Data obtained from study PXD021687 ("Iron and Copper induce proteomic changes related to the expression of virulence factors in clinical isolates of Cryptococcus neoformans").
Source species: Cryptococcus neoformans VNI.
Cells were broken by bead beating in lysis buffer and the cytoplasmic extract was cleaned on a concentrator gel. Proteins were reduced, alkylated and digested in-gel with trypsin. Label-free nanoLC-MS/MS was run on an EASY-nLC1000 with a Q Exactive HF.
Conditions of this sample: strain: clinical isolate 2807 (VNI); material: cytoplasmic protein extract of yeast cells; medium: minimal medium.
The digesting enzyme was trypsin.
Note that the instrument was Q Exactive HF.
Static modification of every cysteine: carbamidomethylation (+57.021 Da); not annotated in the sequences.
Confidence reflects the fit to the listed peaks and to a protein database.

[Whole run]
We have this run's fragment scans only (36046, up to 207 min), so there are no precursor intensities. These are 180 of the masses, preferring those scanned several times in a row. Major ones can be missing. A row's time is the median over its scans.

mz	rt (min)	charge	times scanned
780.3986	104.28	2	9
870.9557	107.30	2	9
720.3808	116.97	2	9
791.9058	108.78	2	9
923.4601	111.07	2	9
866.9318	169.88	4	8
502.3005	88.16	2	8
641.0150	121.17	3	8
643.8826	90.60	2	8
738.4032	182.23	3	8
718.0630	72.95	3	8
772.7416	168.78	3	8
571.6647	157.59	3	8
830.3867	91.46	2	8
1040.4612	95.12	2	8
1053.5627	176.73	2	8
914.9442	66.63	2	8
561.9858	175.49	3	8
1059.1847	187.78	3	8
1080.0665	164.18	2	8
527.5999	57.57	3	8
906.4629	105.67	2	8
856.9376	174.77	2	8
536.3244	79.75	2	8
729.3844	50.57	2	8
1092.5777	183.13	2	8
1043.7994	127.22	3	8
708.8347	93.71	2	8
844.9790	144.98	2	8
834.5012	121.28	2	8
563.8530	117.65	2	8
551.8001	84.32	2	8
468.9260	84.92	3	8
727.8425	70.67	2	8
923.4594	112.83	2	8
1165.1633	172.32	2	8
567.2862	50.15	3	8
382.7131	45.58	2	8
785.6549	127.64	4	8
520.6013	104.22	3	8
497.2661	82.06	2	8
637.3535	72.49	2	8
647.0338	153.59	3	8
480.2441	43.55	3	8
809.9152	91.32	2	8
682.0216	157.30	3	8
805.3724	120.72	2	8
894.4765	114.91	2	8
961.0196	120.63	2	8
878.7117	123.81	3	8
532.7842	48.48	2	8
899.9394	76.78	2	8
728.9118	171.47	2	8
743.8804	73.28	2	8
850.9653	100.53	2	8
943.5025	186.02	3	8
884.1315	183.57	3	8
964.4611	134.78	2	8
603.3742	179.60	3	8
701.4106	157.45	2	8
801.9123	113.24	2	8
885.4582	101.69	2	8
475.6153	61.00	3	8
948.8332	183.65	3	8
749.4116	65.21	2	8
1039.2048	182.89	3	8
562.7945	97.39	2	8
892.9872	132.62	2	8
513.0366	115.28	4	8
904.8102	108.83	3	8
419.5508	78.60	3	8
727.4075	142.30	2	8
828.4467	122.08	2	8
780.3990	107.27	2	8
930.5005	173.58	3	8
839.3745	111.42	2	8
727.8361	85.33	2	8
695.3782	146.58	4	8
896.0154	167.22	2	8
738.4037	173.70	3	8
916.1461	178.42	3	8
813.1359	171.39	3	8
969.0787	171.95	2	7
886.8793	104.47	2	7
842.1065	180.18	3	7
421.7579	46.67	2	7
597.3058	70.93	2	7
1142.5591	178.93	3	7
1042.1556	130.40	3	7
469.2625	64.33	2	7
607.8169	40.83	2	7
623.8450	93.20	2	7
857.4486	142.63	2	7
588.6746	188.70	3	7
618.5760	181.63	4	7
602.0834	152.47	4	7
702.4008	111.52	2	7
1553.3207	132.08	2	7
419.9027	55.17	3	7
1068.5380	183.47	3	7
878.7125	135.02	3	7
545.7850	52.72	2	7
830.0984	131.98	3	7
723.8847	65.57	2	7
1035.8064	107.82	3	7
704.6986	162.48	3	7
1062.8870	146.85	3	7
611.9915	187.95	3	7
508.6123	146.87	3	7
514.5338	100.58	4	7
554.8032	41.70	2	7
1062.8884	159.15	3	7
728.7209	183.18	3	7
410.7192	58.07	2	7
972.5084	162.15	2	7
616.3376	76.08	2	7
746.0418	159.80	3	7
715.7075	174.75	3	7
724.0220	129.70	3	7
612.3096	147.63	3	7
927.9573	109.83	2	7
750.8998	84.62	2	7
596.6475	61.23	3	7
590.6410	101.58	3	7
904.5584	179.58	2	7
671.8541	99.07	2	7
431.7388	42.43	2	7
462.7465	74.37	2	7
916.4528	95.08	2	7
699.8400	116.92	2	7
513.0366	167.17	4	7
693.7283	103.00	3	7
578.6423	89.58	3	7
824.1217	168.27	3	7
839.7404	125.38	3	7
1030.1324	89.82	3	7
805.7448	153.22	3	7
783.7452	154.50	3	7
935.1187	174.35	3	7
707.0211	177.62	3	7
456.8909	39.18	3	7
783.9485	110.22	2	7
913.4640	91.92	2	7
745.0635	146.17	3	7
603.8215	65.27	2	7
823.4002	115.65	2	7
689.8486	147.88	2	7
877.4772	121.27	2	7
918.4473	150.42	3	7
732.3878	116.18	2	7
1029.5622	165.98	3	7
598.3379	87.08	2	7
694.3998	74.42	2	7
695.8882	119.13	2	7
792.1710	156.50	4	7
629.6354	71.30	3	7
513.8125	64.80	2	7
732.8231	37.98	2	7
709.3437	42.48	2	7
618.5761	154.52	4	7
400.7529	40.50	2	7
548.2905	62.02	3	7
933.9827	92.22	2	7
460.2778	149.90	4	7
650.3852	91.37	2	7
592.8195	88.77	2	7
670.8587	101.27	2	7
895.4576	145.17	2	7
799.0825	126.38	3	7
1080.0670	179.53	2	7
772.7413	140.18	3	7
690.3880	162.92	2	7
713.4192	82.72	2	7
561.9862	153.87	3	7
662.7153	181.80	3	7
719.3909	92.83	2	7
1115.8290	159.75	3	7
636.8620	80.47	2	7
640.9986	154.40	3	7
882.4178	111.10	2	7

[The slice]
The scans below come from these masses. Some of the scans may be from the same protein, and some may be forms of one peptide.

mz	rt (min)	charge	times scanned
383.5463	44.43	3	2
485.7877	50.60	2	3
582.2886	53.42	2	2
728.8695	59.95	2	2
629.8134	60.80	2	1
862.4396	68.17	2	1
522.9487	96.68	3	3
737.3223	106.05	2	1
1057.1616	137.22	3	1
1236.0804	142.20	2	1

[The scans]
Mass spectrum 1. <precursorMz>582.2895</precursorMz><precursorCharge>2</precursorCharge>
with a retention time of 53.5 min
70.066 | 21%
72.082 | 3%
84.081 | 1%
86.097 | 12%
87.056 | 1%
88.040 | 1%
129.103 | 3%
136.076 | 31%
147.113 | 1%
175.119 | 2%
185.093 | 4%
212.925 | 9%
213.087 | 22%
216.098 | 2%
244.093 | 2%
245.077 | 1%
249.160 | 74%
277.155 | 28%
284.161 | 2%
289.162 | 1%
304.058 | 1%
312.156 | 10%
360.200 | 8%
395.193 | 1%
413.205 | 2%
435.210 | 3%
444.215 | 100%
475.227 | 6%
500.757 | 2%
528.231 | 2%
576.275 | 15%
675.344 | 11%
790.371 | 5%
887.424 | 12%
First choice: YLPDVTDANR (prob. 99%)
Peak labels:
70.066 | 21% imm P
72.082 | 3% imm V
84.081 | 1% ?
86.097 | 12% imm L/I
87.056 | 1% imm N
88.040 | 1% imm D
129.103 | 3% ?
136.076 | 31% imm Y
147.113 | 1% ?
175.119 | 2% y1
185.093 | 4% internal PD-CO
212.925 | 9% ?
213.087 | 22% internal PD
216.098 | 2% ?
244.093 | 2% ?
245.077 | 1% ?
249.160 | 74% a2
277.155 | 28% b2
284.161 | 2% ?
289.162 | 1% y2
304.058 | 1% ?
312.156 | 10% internal PDV
360.200 | 8% y3
395.193 | 1% ?
413.205 | 2% internal PDVT
435.210 | 3% y8-H2O++
444.215 | 100% y8++
475.227 | 6% y4
500.757 | 2% y9++
528.231 | 2% internal PDVTD
576.275 | 15% y5
675.344 | 11% y6
790.371 | 5% y7
887.424 | 12% y8

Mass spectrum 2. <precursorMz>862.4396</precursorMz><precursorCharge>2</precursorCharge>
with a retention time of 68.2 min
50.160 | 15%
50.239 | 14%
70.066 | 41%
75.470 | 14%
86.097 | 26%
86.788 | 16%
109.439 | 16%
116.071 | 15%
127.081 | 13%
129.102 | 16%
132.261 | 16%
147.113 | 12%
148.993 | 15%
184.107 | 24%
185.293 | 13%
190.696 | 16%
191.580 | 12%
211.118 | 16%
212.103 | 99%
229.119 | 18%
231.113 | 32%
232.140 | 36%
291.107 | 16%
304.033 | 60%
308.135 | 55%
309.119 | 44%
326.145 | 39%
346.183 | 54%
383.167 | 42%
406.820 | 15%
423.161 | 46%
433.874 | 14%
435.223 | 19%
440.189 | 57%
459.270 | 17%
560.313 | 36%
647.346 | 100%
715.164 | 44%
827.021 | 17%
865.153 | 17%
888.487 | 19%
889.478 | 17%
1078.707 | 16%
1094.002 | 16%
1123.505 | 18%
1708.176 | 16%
First choice: NPNGGPEGIAAVSTLNGR (prob. 99%)
Peak labels:
50.160 | 15% ?
50.239 | 14% ?
70.066 | 41% imm P
75.470 | 14% ?
86.097 | 26% imm L/I
86.788 | 16% ?
109.439 | 16% ?
116.071 | 15% ?
127.081 | 13% ?
129.102 | 16% ?
132.261 | 16% ?
147.113 | 12% ?
148.993 | 15% ?
184.107 | 24% a2
185.293 | 13% ?
190.696 | 16% ?
191.580 | 12% ?
211.118 | 16% ?
212.103 | 99% b2
229.119 | 18% ?
231.113 | 32% ?
232.140 | 36% y2
291.107 | 16% ?
304.033 | 60% ?
308.135 | 55% b3-H2O
309.119 | 44% b3-NH3
326.145 | 39% b3
346.183 | 54% y3
383.167 | 42% b4
406.820 | 15% ?
423.161 | 46% b5-NH3
433.874 | 14% ?
435.223 | 19% ?
440.189 | 57% b5
459.270 | 17% y4
560.313 | 36% y5
647.346 | 100% y6
715.164 | 44% ?
827.021 | 17% ?
865.153 | 17% ?
888.487 | 19% y9
889.478 | 17% ?
1078.707 | 16% ?
1094.002 | 16% ?
1123.505 | 18% ?
1708.176 | 16% ?

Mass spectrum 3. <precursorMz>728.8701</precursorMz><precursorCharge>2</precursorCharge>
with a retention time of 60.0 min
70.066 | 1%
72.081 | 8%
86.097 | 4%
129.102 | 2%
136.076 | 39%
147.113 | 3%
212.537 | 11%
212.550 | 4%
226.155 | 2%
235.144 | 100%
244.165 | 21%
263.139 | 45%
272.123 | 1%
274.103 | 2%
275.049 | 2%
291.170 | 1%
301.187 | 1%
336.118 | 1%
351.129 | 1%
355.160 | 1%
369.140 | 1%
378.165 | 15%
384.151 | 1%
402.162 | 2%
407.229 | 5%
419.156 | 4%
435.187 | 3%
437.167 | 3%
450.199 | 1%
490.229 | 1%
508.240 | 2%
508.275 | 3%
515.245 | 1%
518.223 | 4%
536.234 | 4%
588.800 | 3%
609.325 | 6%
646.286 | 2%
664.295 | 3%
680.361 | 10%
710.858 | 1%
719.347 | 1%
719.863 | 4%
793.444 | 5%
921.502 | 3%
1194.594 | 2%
First choice: YVDGTGAIATTYPK (prob. 99%)
Peak labels:
70.066 | 1% imm P
72.081 | 8% imm V
86.097 | 4% imm L/I
129.102 | 2% y1-H2O
136.076 | 39% imm Y
147.113 | 3% y1
212.537 | 11% ?
212.550 | 4% ?
226.155 | 2% y2-H2O
235.144 | 100% a2
244.165 | 21% y2
263.139 | 45% b2
272.123 | 1% internal VDG
274.103 | 2% internal DGT
275.049 | 2% ?
291.170 | 1% ?
301.187 | 1% ?
336.118 | 1% ?
351.129 | 1% ?
355.160 | 1% ?
369.140 | 1% ?
378.165 | 15% b3
384.151 | 1% ?
402.162 | 2% ?
407.229 | 5% y3
419.156 | 4% ?
435.187 | 3% b4
437.167 | 3% ?
450.199 | 1% ?
490.229 | 1% ?
508.240 | 2% a5
508.275 | 3% y4
515.245 | 1% ?
518.223 | 4% b5-H2O
536.234 | 4% b5
588.800 | 3% y12-H2O++
609.325 | 6% y5
646.286 | 2% b7-H2O
664.295 | 3% b7
680.361 | 10% y6
710.858 | 1% ?
719.347 | 1% ?
719.863 | 4% precursor-H2O++
793.444 | 5% y7
921.502 | 3% y9
1194.594 | 2% y12

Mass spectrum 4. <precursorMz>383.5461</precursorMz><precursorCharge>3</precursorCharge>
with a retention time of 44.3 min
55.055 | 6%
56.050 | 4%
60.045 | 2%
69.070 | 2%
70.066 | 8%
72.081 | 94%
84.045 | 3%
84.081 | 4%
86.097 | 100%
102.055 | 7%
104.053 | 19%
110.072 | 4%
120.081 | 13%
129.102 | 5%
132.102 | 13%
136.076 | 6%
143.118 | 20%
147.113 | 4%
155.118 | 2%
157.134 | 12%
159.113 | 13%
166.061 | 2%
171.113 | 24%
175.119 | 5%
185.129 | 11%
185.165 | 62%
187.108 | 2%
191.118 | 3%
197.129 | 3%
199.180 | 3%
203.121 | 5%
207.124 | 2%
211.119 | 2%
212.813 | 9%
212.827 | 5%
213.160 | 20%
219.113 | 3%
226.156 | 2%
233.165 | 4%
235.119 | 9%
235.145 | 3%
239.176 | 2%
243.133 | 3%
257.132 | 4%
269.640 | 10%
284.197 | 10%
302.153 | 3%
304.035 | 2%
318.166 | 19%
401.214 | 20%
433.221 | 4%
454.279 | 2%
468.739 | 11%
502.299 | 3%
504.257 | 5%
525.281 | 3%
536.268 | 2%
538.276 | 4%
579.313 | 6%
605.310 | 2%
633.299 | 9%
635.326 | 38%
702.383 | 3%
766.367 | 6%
First choice: VLAVMPHPER (prob. 99%)
Peak labels:
55.055 | 6% ?
56.050 | 4% ?
60.045 | 2% ?
69.070 | 2% ?
70.066 | 8% imm P
72.081 | 94% imm V
84.045 | 3% imm E-H2O
84.081 | 4% ?
86.097 | 100% imm L/I
102.055 | 7% imm E
104.053 | 19% imm M
110.072 | 4% imm H
120.081 | 13% ?
129.102 | 5% ?
132.102 | 13% ?
136.076 | 6% ?
143.118 | 20% internal AV-CO
147.113 | 4% ?
155.118 | 2% ?
157.134 | 12% internal LA-CO
159.113 | 13% ?
166.061 | 2% ?
171.113 | 24% internal AV
175.119 | 5% y1
185.129 | 11% internal LA
185.165 | 62% a2
187.108 | 2% ?
191.118 | 3% ?
197.129 | 3% ?
199.180 | 3% ?
203.121 | 5% ?
207.124 | 2% internal PH-CO
211.119 | 2% ?
212.813 | 9% ?
212.827 | 5% ?
213.160 | 20% b2
219.113 | 3% ?
226.156 | 2% ?
233.165 | 4% ?
235.119 | 9% internal PH
235.145 | 3% ?
239.176 | 2% ?
243.133 | 3% ?
257.132 | 4% ?
269.640 | 10% y4++
284.197 | 10% b3
302.153 | 3% internal AVM
304.035 | 2% ?
318.166 | 19% y5++
401.214 | 20% y3
433.221 | 4% y7++
454.279 | 2% ?
468.739 | 11% y8++
502.299 | 3% ?
504.257 | 5% ?
525.281 | 3% y9++
536.268 | 2% ?
538.276 | 4% y4
579.313 | 6% ?
605.310 | 2% ?
633.299 | 9% ?
635.326 | 38% y5
702.383 | 3% ?
766.367 | 6% y6

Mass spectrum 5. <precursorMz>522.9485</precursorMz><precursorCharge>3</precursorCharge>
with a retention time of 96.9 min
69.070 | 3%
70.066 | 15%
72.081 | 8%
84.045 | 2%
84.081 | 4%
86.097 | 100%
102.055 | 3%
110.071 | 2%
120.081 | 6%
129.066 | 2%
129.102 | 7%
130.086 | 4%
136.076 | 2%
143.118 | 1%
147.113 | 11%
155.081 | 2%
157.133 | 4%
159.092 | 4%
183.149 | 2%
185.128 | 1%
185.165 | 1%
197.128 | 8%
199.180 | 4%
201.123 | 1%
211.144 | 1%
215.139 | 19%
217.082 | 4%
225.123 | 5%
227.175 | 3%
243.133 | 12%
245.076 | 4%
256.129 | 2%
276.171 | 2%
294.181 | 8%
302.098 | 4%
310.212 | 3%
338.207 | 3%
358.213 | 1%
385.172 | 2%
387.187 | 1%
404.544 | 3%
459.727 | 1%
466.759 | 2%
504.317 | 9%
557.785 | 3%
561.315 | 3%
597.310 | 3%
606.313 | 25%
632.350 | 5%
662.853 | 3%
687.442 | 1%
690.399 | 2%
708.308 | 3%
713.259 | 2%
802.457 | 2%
First choice: EIIPGTEHWPIFK (prob. 99%)
Peak labels:
69.070 | 3% ?
70.066 | 15% imm P
72.081 | 8% ?
84.045 | 2% imm E-H2O
84.081 | 4% imm K-NH3
86.097 | 100% imm L/I
102.055 | 3% a1
110.071 | 2% imm H
120.081 | 6% imm F
129.066 | 2% ?
129.102 | 7% y1-H2O
130.086 | 4% y1-NH3
136.076 | 2% ?
143.118 | 1% ?
147.113 | 11% y1
155.081 | 2% internal PG
157.133 | 4% ?
159.092 | 4% imm W
183.149 | 2% internal IP-CO
185.128 | 1% ?
185.165 | 1% ?
197.128 | 8% ?
199.180 | 4% internal II-CO
201.123 | 1% ?
211.144 | 1% internal IP
215.139 | 19% a2
217.082 | 4% ?
225.123 | 5% b2-H2O
227.175 | 3% internal II
243.133 | 12% b2
245.076 | 4% ?
256.129 | 2% internal PGT
276.171 | 2% y2-H2O
294.181 | 8% y2
302.098 | 4% ?
310.212 | 3% ?
338.207 | 3% b3-H2O
358.213 | 1% internal PIF
385.172 | 2% internal PGTE
387.187 | 1% ?
404.544 | 3% y10+++
459.727 | 1% ?
466.759 | 2% ?
504.317 | 9% y4
557.785 | 3% y9++
561.315 | 3% ?
597.310 | 3% y10-H2O++
606.313 | 25% y10++
632.350 | 5% ?
662.853 | 3% y11++
687.442 | 1% ?
690.399 | 2% y5
708.308 | 3% internal PGTEHW
713.259 | 2% ?
802.457 | 2% ?
Another precursor seems to contribute: DEGLASLWR (2+, m/z 523.77): 245.076: b2, 302.098: b3, 561.315: y4, 632.350: y5, 802.457: y7

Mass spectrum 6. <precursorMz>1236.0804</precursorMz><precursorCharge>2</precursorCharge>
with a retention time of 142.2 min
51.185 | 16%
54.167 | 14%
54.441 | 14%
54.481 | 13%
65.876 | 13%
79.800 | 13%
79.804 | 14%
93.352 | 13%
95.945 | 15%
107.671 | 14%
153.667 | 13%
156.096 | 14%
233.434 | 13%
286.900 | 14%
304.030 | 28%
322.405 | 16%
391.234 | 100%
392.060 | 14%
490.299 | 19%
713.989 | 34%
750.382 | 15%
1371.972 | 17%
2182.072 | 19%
First choice: EEFDAILDDEDEGLIYNVPFK (prob. 60%)
Peak labels:
51.185 | 16% ?
54.167 | 14% ?
54.441 | 14% ?
54.481 | 13% ?
65.876 | 13% ?
79.800 | 13% ?
79.804 | 14% ?
93.352 | 13% ?
95.945 | 15% ?
107.671 | 14% ?
153.667 | 13% ?
156.096 | 14% ?
233.434 | 13% ?
286.900 | 14% ?
304.030 | 28% ?
322.405 | 16% ?
391.234 | 100% y3
392.060 | 14% ?
490.299 | 19% y4
713.989 | 34% ?
750.382 | 15% y6-NH3
1371.972 | 17% ?
2182.072 | 19% ?

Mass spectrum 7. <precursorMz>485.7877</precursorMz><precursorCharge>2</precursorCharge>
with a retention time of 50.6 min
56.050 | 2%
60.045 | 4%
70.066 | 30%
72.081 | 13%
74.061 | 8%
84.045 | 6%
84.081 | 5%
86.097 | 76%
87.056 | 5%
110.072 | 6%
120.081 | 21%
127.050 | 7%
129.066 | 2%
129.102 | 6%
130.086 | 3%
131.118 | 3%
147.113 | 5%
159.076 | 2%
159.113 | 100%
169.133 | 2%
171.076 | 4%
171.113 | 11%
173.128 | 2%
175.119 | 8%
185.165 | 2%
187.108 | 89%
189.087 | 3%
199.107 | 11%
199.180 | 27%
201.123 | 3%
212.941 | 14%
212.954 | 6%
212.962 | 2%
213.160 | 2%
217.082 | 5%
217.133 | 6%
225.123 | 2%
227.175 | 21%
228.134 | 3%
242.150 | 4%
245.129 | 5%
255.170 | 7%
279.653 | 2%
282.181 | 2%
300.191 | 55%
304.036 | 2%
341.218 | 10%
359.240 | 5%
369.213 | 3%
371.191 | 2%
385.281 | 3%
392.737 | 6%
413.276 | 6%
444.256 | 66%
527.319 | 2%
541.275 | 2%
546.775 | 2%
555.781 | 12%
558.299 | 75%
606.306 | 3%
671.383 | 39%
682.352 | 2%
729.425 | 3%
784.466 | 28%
First choice: SVLLNPTAR (prob. 99%)
Peak labels:
56.050 | 2% ?
60.045 | 4% a1
70.066 | 30% imm P
72.081 | 13% imm V
74.061 | 8% imm T
84.045 | 6% ?
84.081 | 5% ?
86.097 | 76% imm L/I
87.056 | 5% imm N
110.072 | 6% ?
120.081 | 21% ?
127.050 | 7% ?
129.066 | 2% ?
129.102 | 6% ?
130.086 | 3% ?
131.118 | 3% ?
147.113 | 5% ?
159.076 | 2% ?
159.113 | 100% a2
169.133 | 2% ?
171.076 | 4% ?
171.113 | 11% internal PT-CO
173.128 | 2% ?
175.119 | 8% y1
185.165 | 2% internal VL-CO
187.108 | 89% b2
189.087 | 3% ?
199.107 | 11% internal PT
199.180 | 27% internal LL-CO
201.123 | 3% ?
212.941 | 14% ?
212.954 | 6% ?
212.962 | 2% ?
213.160 | 2% internal VL
217.082 | 5% ?
217.133 | 6% ?
225.123 | 2% ?
227.175 | 21% internal LL
228.134 | 3% internal LN
242.150 | 4% ?
245.129 | 5% ?
255.170 | 7% ?
279.653 | 2% y5++
282.181 | 2% b3-H2O
300.191 | 55% b3
304.036 | 2% ?
341.218 | 10% internal LLN
359.240 | 5% ?
369.213 | 3% ?
371.191 | 2% ?
385.281 | 3% a4
392.737 | 6% y7++
413.276 | 6% b4
444.256 | 66% y4
527.319 | 2% b5
541.275 | 2% y5-NH3
546.775 | 2% ?
555.781 | 12% ?
558.299 | 75% y5
606.306 | 3% ?
671.383 | 39% y6
682.352 | 2% ?
729.425 | 3% ?
784.466 | 28% y7

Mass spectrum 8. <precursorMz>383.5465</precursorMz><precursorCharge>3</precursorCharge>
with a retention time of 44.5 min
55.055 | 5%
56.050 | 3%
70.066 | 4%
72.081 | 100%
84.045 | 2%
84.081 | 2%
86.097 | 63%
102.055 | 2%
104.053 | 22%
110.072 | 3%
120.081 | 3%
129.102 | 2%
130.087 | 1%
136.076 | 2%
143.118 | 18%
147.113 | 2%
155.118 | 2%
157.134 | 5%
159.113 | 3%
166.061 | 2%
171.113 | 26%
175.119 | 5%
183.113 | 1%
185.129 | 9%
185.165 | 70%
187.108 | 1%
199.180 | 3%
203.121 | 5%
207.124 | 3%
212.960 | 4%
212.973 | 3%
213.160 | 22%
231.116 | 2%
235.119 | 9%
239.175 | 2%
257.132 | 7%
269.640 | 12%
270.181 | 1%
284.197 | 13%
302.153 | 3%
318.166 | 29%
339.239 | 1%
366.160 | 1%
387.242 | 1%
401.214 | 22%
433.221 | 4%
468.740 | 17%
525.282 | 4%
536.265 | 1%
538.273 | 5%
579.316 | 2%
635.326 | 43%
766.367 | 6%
The same precursor as scan 4 and at about the same time. Shared peaks include that scan's y4, y4++, y5, y5++, y6, y7++, y8++ and y9++.
First choice: VLAVMPHPER (prob. 99%)
Peak labels:
55.055 | 5% ?
56.050 | 3% ?
70.066 | 4% imm P
72.081 | 100% imm V
84.045 | 2% imm E-H2O
84.081 | 2% ?
86.097 | 63% imm L/I
102.055 | 2% imm E
104.053 | 22% imm M
110.072 | 3% imm H
120.081 | 3% ?
129.102 | 2% ?
130.087 | 1% ?
136.076 | 2% ?
143.118 | 18% internal AV-CO
147.113 | 2% ?
155.118 | 2% ?
157.134 | 5% internal LA-CO
159.113 | 3% ?
166.061 | 2% ?
171.113 | 26% internal AV
175.119 | 5% y1
183.113 | 1% ?
185.129 | 9% internal LA
185.165 | 70% a2
187.108 | 1% ?
199.180 | 3% ?
203.121 | 5% internal VM-CO
207.124 | 3% internal PH-CO
212.960 | 4% ?
212.973 | 3% ?
213.160 | 22% b2
231.116 | 2% internal VM
235.119 | 9% internal PH
239.175 | 2% ?
257.132 | 7% ?
269.640 | 12% y4++
270.181 | 1% ?
284.197 | 13% b3
302.153 | 3% internal AVM
318.166 | 29% y5++
339.239 | 1% ?
366.160 | 1% internal MPH
387.242 | 1% ?
401.214 | 22% y3
433.221 | 4% y7++
468.740 | 17% y8++
525.282 | 4% y9++
536.265 | 1% ?
538.273 | 5% y4
579.316 | 2% ?
635.326 | 43% y5
766.367 | 6% y6

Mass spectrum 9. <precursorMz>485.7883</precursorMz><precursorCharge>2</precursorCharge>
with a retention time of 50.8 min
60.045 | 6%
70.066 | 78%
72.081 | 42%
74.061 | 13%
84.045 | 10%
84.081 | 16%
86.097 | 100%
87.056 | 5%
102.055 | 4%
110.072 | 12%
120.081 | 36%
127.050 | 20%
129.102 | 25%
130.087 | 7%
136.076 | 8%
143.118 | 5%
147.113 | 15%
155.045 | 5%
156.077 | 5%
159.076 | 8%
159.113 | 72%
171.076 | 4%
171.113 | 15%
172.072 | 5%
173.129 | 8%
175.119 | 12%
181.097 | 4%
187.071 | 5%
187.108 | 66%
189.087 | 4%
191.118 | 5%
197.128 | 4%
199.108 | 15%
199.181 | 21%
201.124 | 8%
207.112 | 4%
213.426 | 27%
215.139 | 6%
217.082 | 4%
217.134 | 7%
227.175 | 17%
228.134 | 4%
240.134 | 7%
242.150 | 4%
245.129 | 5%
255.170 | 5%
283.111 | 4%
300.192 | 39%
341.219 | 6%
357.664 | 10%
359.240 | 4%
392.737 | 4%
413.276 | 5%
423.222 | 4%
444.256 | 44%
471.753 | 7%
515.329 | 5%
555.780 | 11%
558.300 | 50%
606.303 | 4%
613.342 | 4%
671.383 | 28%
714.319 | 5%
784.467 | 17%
The same precursor as scan 7 and at about the same time. The peaks in common include scan 7's b3, b4, y1, y4, y5, y6, y7 and y7++.
First choice: SVLLNPTAR (prob. 98%)
Peak labels:
60.045 | 6% a1
70.066 | 78% imm P
72.081 | 42% imm V
74.061 | 13% imm T
84.045 | 10% ?
84.081 | 16% ?
86.097 | 100% imm L/I
87.056 | 5% imm N
102.055 | 4% ?
110.072 | 12% ?
120.081 | 36% ?
127.050 | 20% ?
129.102 | 25% ?
130.087 | 7% ?
136.076 | 8% ?
143.118 | 5% ?
147.113 | 15% ?
155.045 | 5% ?
156.077 | 5% ?
159.076 | 8% ?
159.113 | 72% a2
171.076 | 4% ?
171.113 | 15% internal PT-CO
172.072 | 5% ?
173.129 | 8% ?
175.119 | 12% y1
181.097 | 4% internal PT-H2O
187.071 | 5% ?
187.108 | 66% b2
189.087 | 4% ?
191.118 | 5% ?
197.128 | 4% ?
199.108 | 15% internal PT
199.181 | 21% internal LL-CO
201.124 | 8% ?
207.112 | 4% ?
213.426 | 27% ?
215.139 | 6% ?
217.082 | 4% ?
217.134 | 7% ?
227.175 | 17% internal LL
228.134 | 4% internal LN
240.134 | 7% ?
242.150 | 4% ?
245.129 | 5% ?
255.170 | 5% ?
283.111 | 4% ?
300.192 | 39% b3
341.219 | 6% internal LLN
357.664 | 10% ?
359.240 | 4% ?
392.737 | 4% y7++
413.276 | 5% b4
423.222 | 4% ?
444.256 | 44% y4
471.753 | 7% ?
515.329 | 5% ?
555.780 | 11% ?
558.300 | 50% y5
606.303 | 4% ?
613.342 | 4% ?
671.383 | 28% y6
714.319 | 5% ?
784.467 | 17% y7

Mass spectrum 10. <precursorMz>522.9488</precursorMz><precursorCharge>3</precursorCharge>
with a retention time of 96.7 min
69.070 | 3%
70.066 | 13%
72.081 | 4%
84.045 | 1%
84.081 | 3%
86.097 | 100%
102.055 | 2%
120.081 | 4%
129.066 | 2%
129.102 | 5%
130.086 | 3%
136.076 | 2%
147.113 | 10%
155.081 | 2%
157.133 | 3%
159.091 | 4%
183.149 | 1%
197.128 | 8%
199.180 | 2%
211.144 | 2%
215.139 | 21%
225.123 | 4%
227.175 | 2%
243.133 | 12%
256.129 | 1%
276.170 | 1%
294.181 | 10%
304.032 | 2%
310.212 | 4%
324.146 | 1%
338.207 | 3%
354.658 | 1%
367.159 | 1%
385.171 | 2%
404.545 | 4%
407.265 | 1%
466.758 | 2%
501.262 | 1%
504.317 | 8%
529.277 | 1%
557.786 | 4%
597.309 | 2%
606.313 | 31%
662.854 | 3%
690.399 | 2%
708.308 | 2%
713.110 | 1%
Same precursor as scan 5 and at about the same time. Shared peaks include that scan's y1, y2, y4, y5, y9++, y10++, y10+++ and y11++.
First choice: EIIPGTEHWPIFK (prob. 99%)
Peak labels:
69.070 | 3% ?
70.066 | 13% imm P
72.081 | 4% ?
84.045 | 1% imm E-H2O
84.081 | 3% imm K-NH3
86.097 | 100% imm L/I
102.055 | 2% a1
120.081 | 4% imm F
129.066 | 2% ?
129.102 | 5% y1-H2O
130.086 | 3% y1-NH3
136.076 | 2% ?
147.113 | 10% y1
155.081 | 2% internal PG
157.133 | 3% ?
159.091 | 4% imm W
183.149 | 1% internal IP-CO
197.128 | 8% ?
199.180 | 2% internal II-CO
211.144 | 2% internal IP
215.139 | 21% a2
225.123 | 4% b2-H2O
227.175 | 2% internal II
243.133 | 12% b2
256.129 | 1% internal PGT
276.170 | 1% y2-H2O
294.181 | 10% y2
304.032 | 2% ?
310.212 | 4% ?
324.146 | 1% internal HW
338.207 | 3% b3-H2O
354.658 | 1% ?
367.159 | 1% ?
385.171 | 2% internal PGTE
404.545 | 4% y10+++
407.265 | 1% y3
466.758 | 2% ?
501.262 | 1% ?
504.317 | 8% y4
529.277 | 1% y8++
557.786 | 4% y9++
597.309 | 2% y10-H2O++
606.313 | 31% y10++
662.854 | 3% y11++
690.399 | 2% y5
708.308 | 2% internal PGTEHW
713.110 | 1% ?

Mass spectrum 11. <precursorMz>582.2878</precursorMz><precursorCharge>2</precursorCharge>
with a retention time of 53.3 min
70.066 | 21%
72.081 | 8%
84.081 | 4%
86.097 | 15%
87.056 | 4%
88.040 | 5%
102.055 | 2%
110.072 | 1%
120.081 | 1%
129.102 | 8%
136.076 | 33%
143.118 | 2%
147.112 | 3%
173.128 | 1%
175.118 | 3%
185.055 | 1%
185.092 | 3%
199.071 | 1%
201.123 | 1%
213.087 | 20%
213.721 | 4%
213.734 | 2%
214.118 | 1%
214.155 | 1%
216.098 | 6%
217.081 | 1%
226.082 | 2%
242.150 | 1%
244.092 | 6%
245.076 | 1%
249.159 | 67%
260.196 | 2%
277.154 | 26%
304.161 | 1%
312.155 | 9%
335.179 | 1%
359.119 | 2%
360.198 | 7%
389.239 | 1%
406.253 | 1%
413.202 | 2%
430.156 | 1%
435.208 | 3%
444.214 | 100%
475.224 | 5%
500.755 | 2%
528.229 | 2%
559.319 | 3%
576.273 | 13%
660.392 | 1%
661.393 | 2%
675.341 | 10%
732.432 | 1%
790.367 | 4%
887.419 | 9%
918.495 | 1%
The same precursor as scan 1 and at about the same time. Recurring here: that scan's y3, y4, y5, y6, y7, y8, y8++ and y9++.
First choice: YLPDVTDANR (prob. 99%)
Peak labels:
70.066 | 21% imm P
72.081 | 8% imm V
84.081 | 4% ?
86.097 | 15% imm L/I
87.056 | 4% imm N
88.040 | 5% imm D
102.055 | 2% ?
110.072 | 1% ?
120.081 | 1% ?
129.102 | 8% ?
136.076 | 33% imm Y
143.118 | 2% ?
147.112 | 3% ?
173.128 | 1% internal VT-CO
175.118 | 3% y1
185.055 | 1% ?
185.092 | 3% internal PD-CO
199.071 | 1% internal TD-H2O
201.123 | 1% internal VT
213.087 | 20% internal PD
213.721 | 4% ?
213.734 | 2% ?
214.118 | 1% ?
214.155 | 1% ?
216.098 | 6% ?
217.081 | 1% internal TD
226.082 | 2% ?
242.150 | 1% ?
244.092 | 6% ?
245.076 | 1% ?
249.159 | 67% a2
260.196 | 2% ?
277.154 | 26% b2
304.161 | 1% ?
312.155 | 9% internal PDV
335.179 | 1% ?
359.119 | 2% ?
360.198 | 7% y3
389.239 | 1% ?
406.253 | 1% ?
413.202 | 2% internal PDVT
430.156 | 1% ?
435.208 | 3% y8-H2O++
444.214 | 100% y8++
475.224 | 5% y4
500.755 | 2% y9++
528.229 | 2% internal PDVTD
559.319 | 3% ?
576.273 | 13% y5
660.392 | 1% ?
661.393 | 2% ?
675.341 | 10% y6
732.432 | 1% ?
790.367 | 4% y7
887.419 | 9% y8
918.495 | 1% ?
Another precursor seems to contribute: NEDAASAIELK (2+, m/z 580.79): 147.112: y1, 244.092: b2, 260.196: y2, 359.119: b3, 389.239: y3, 430.156: b4, 660.392: y6

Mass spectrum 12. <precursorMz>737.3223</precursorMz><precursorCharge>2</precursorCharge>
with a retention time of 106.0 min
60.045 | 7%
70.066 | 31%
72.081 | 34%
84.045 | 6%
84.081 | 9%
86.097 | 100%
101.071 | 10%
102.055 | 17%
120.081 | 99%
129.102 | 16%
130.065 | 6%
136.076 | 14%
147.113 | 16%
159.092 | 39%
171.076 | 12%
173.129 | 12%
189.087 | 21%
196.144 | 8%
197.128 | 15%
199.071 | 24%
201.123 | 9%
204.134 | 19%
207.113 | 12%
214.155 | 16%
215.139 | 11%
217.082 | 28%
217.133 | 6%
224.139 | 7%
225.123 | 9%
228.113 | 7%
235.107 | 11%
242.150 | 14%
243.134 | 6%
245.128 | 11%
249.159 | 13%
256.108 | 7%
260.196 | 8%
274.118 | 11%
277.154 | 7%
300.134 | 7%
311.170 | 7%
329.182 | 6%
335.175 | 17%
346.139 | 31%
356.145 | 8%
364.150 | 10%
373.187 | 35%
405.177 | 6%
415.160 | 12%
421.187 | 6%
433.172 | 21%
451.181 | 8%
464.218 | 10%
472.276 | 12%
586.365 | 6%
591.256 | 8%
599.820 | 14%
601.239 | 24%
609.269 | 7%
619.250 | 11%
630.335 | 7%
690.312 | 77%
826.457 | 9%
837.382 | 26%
First choice: ESFSWFPEEMGK (prob. 99%)
Peak labels:
60.045 | 7% imm S
70.066 | 31% imm P
72.081 | 34% ?
84.045 | 6% imm E-H2O
84.081 | 9% imm K-NH3
86.097 | 100% ?
101.071 | 10% ?
102.055 | 17% a1
120.081 | 99% imm F
129.102 | 16% y1-H2O
130.065 | 6% ?
136.076 | 14% ?
147.113 | 16% y1
159.092 | 39% imm W
171.076 | 12% ?
173.129 | 12% ?
189.087 | 21% a2
196.144 | 8% ?
197.128 | 15% ?
199.071 | 24% b2-H2O
201.123 | 9% ?
204.134 | 19% y2
207.113 | 12% internal SF-CO
214.155 | 16% ?
215.139 | 11% ?
217.082 | 28% b2
217.133 | 6% internal FP-CO
224.139 | 7% ?
225.123 | 9% ?
228.113 | 7% ?
235.107 | 11% internal SF
242.150 | 14% ?
243.134 | 6% ?
245.128 | 11% internal FP
249.159 | 13% ?
256.108 | 7% internal SW-H2O
260.196 | 8% ?
274.118 | 11% internal SW
277.154 | 7% ?
300.134 | 7% ?
311.170 | 7% ?
329.182 | 6% ?
335.175 | 17% y3
346.139 | 31% b3-H2O
356.145 | 8% internal PEE
364.150 | 10% b3
373.187 | 35% ?
405.177 | 6% ?
415.160 | 12% ?
421.187 | 6% internal FSW
433.172 | 21% b4-H2O
451.181 | 8% b4
464.218 | 10% y4
472.276 | 12% ?
586.365 | 6% ?
591.256 | 8% ?
599.820 | 14% ?
601.239 | 24% ?
609.269 | 7% ?
619.250 | 11% b5-H2O
630.335 | 7% ?
690.312 | 77% y6
826.457 | 9% ?
837.382 | 26% y7

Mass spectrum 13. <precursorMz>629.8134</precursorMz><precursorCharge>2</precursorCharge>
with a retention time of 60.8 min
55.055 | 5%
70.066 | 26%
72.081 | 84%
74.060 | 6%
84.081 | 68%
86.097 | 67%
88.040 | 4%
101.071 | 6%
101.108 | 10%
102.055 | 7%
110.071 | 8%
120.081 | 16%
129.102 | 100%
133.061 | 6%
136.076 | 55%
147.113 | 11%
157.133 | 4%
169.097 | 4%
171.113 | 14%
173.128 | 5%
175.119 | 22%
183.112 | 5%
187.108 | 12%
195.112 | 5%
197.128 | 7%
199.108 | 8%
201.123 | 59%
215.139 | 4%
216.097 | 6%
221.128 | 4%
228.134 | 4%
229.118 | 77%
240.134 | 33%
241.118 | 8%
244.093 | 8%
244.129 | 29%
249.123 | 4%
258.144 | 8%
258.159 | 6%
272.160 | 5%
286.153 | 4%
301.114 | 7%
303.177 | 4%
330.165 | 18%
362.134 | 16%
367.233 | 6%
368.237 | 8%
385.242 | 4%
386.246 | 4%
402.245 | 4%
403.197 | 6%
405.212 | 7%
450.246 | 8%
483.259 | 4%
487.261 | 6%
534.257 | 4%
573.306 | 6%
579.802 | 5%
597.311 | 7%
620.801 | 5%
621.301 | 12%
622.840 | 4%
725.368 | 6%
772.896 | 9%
First choice: KEFEQFFQR (prob. 99%)
Peak labels:
55.055 | 5% ?
70.066 | 26% ?
72.081 | 84% ?
74.060 | 6% ?
84.081 | 68% imm K-NH3
86.097 | 67% ?
88.040 | 4% ?
101.071 | 6% imm Q
101.108 | 10% a1
102.055 | 7% imm E
110.071 | 8% ?
120.081 | 16% imm F
129.102 | 100% ?
133.061 | 6% ?
136.076 | 55% ?
147.113 | 11% ?
157.133 | 4% ?
169.097 | 4% ?
171.113 | 14% ?
173.128 | 5% ?
175.119 | 22% y1
183.112 | 5% ?
187.108 | 12% ?
195.112 | 5% ?
197.128 | 7% ?
199.108 | 8% ?
201.123 | 59% ?
215.139 | 4% ?
216.097 | 6% ?
221.128 | 4% ?
228.134 | 4% ?
229.118 | 77% ?
240.134 | 33% b2-H2O
241.118 | 8% b2-NH3
244.093 | 8% ?
244.129 | 29% ?
249.123 | 4% ?
258.144 | 8% b2
258.159 | 6% ?
272.160 | 5% ?
286.153 | 4% y2-NH3
301.114 | 7% ?
303.177 | 4% y2
330.165 | 18% ?
362.134 | 16% ?
367.233 | 6% ?
368.237 | 8% ?
385.242 | 4% ?
386.246 | 4% ?
402.245 | 4% ?
403.197 | 6% ?
405.212 | 7% b3
450.246 | 8% y3
483.259 | 4% ?
487.261 | 6% ?
534.257 | 4% b4
573.306 | 6% ?
579.802 | 5% ?
597.311 | 7% y4
620.801 | 5% precursor-H2O++
621.301 | 12% precursor-NH3++
622.840 | 4% ?
725.368 | 6% y5
772.896 | 9% ?

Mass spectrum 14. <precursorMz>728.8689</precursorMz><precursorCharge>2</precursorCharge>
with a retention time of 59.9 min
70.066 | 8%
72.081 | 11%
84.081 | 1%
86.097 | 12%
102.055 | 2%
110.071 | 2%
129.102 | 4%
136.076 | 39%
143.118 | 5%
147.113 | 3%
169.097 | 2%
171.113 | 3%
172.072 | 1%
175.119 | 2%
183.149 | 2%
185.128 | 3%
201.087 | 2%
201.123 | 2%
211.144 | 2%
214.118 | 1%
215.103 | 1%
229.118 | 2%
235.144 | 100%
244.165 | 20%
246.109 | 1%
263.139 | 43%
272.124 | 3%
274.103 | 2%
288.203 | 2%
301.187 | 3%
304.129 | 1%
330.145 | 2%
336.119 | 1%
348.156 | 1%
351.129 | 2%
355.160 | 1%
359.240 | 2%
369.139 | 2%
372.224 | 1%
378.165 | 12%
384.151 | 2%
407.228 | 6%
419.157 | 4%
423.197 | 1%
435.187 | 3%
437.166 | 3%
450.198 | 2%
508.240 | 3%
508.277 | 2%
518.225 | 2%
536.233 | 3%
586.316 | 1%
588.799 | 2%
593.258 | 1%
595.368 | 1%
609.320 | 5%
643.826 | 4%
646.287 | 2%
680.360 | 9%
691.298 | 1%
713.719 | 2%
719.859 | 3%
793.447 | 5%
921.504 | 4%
The same precursor as scan 3 and at about the same time. Recurring here: that scan's y1, y2, y3, y4, y5, y6, y7 and y9.
First choice: YVDGTGAIATTYPK (prob. 99%)
Peak labels:
70.066 | 8% imm P
72.081 | 11% imm V
84.081 | 1% imm K-NH3
86.097 | 12% imm L/I
102.055 | 2% ?
110.071 | 2% ?
129.102 | 4% y1-H2O
136.076 | 39% imm Y
143.118 | 5% ?
147.113 | 3% y1
169.097 | 2% ?
171.113 | 3% ?
172.072 | 1% ?
175.119 | 2% ?
183.149 | 2% ?
185.128 | 3% internal AI
201.087 | 2% ?
201.123 | 2% ?
211.144 | 2% ?
214.118 | 1% ?
215.103 | 1% internal VD
229.118 | 2% ?
235.144 | 100% a2
244.165 | 20% y2
246.109 | 1% ?
263.139 | 43% b2
272.124 | 3% internal VDG
274.103 | 2% internal DGT
288.203 | 2% ?
301.187 | 3% ?
304.129 | 1% ?
330.145 | 2% ?
336.119 | 1% ?
348.156 | 1% ?
351.129 | 2% ?
355.160 | 1% ?
359.240 | 2% ?
369.139 | 2% ?
372.224 | 1% ?
378.165 | 12% b3
384.151 | 2% ?
407.228 | 6% y3
419.157 | 4% ?
423.197 | 1% ?
435.187 | 3% b4
437.166 | 3% ?
450.198 | 2% ?
508.240 | 3% a5
508.277 | 2% y4
518.225 | 2% b5-H2O
536.233 | 3% b5
586.316 | 1% ?
588.799 | 2% y12-H2O++
593.258 | 1% b6
595.368 | 1% ?
609.320 | 5% y5
643.826 | 4% ?
646.287 | 2% b7-H2O
680.360 | 9% y6
691.298 | 1% ?
713.719 | 2% ?
719.859 | 3% precursor-H2O++
793.447 | 5% y7
921.504 | 4% y9

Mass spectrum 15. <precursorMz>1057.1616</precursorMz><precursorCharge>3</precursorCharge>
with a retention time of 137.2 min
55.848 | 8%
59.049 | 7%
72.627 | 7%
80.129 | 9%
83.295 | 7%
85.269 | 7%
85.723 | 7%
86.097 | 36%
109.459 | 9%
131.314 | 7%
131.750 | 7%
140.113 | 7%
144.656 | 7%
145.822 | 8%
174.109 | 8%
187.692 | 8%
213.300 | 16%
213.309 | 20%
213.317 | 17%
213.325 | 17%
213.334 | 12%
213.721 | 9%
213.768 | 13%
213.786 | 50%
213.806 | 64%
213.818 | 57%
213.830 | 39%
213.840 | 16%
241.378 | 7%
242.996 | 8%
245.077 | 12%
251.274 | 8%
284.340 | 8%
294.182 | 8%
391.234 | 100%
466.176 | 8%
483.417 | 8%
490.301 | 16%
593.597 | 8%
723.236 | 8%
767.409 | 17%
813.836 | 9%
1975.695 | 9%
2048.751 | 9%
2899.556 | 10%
First choice: DEPTGAKEEFDAILDDEDEGLIYNVPFK (prob. 60%)
Peak labels:
55.848 | 8% ?
59.049 | 7% ?
72.627 | 7% ?
80.129 | 9% ?
83.295 | 7% ?
85.269 | 7% ?
85.723 | 7% ?
86.097 | 36% imm L/I
109.459 | 9% ?
131.314 | 7% ?
131.750 | 7% ?
140.113 | 7% ?
144.656 | 7% ?
145.822 | 8% ?
174.109 | 8% ?
187.692 | 8% ?
213.300 | 16% ?
213.309 | 20% ?
213.317 | 17% ?
213.325 | 17% ?
213.334 | 12% ?
213.721 | 9% ?
213.768 | 13% ?
213.786 | 50% ?
213.806 | 64% ?
213.818 | 57% ?
213.830 | 39% ?
213.840 | 16% ?
241.378 | 7% ?
242.996 | 8% ?
245.077 | 12% b2
251.274 | 8% ?
284.340 | 8% ?
294.182 | 8% y2
391.234 | 100% y3
466.176 | 8% ?
483.417 | 8% ?
490.301 | 16% y4
593.597 | 8% ?
723.236 | 8% ?
767.409 | 17% y6
813.836 | 9% ?
1975.695 | 9% ?
2048.751 | 9% ?
2899.556 | 10% ?

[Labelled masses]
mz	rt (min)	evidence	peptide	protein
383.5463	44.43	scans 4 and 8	VLAVMPHPER	Phosphoribosylformylglycinamidine synthase (J9VWG3)
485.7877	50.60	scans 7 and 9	SVLLNPTAR	Phosphoribosylformylglycinamidine synthase (J9VWG3)
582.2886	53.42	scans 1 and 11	YLPDVTDANR	Phosphoribosylformylglycinamidine synthase (J9VWG3)
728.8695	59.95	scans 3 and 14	YVDGTGAIATTYPK	Phosphoribosylformylglycinamidine synthase (J9VWG3)
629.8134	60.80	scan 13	KEFEQFFQR	Phosphoribosylformylglycinamidine synthase (J9VWG3)
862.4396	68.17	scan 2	NPNGGPEGIAAVSTLNGR	Phosphoribosylformylglycinamidine synthase (J9VWG3)
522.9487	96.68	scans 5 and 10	EIIPGTEHWPIFK	Phosphoribosylformylglycinamidine synthase (J9VWG3)
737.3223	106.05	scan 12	ESFSWFPEEMGK	Phosphoribosylformylglycinamidine synthase (J9VWG3)
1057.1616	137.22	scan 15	DEPTGAKEEFDAILDDEDEGLIYNVPFK (uncertain)	Phosphoribosylformylglycinamidine synthase (J9VWG3), if the peptide is right
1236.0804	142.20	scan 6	EEFDAILDDEDEGLIYNVPFK (uncertain)	Phosphoribosylformylglycinamidine synthase (J9VWG3), if the peptide is right

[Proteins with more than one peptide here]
- Scans 1, 2, 3, 4, 5, 7, 8, 9, 10, 11, 12, 13 and 14: 8 peptides of Phosphoribosylformylglycinamidine synthase (CNAG_04192, J9VWG3). These scans cover residues 1076-1085, 1159-1176, 1196-1208, 1274-1315 and 1320-1331 of its 1355 residues. Scans 6 and 15 may belong here too.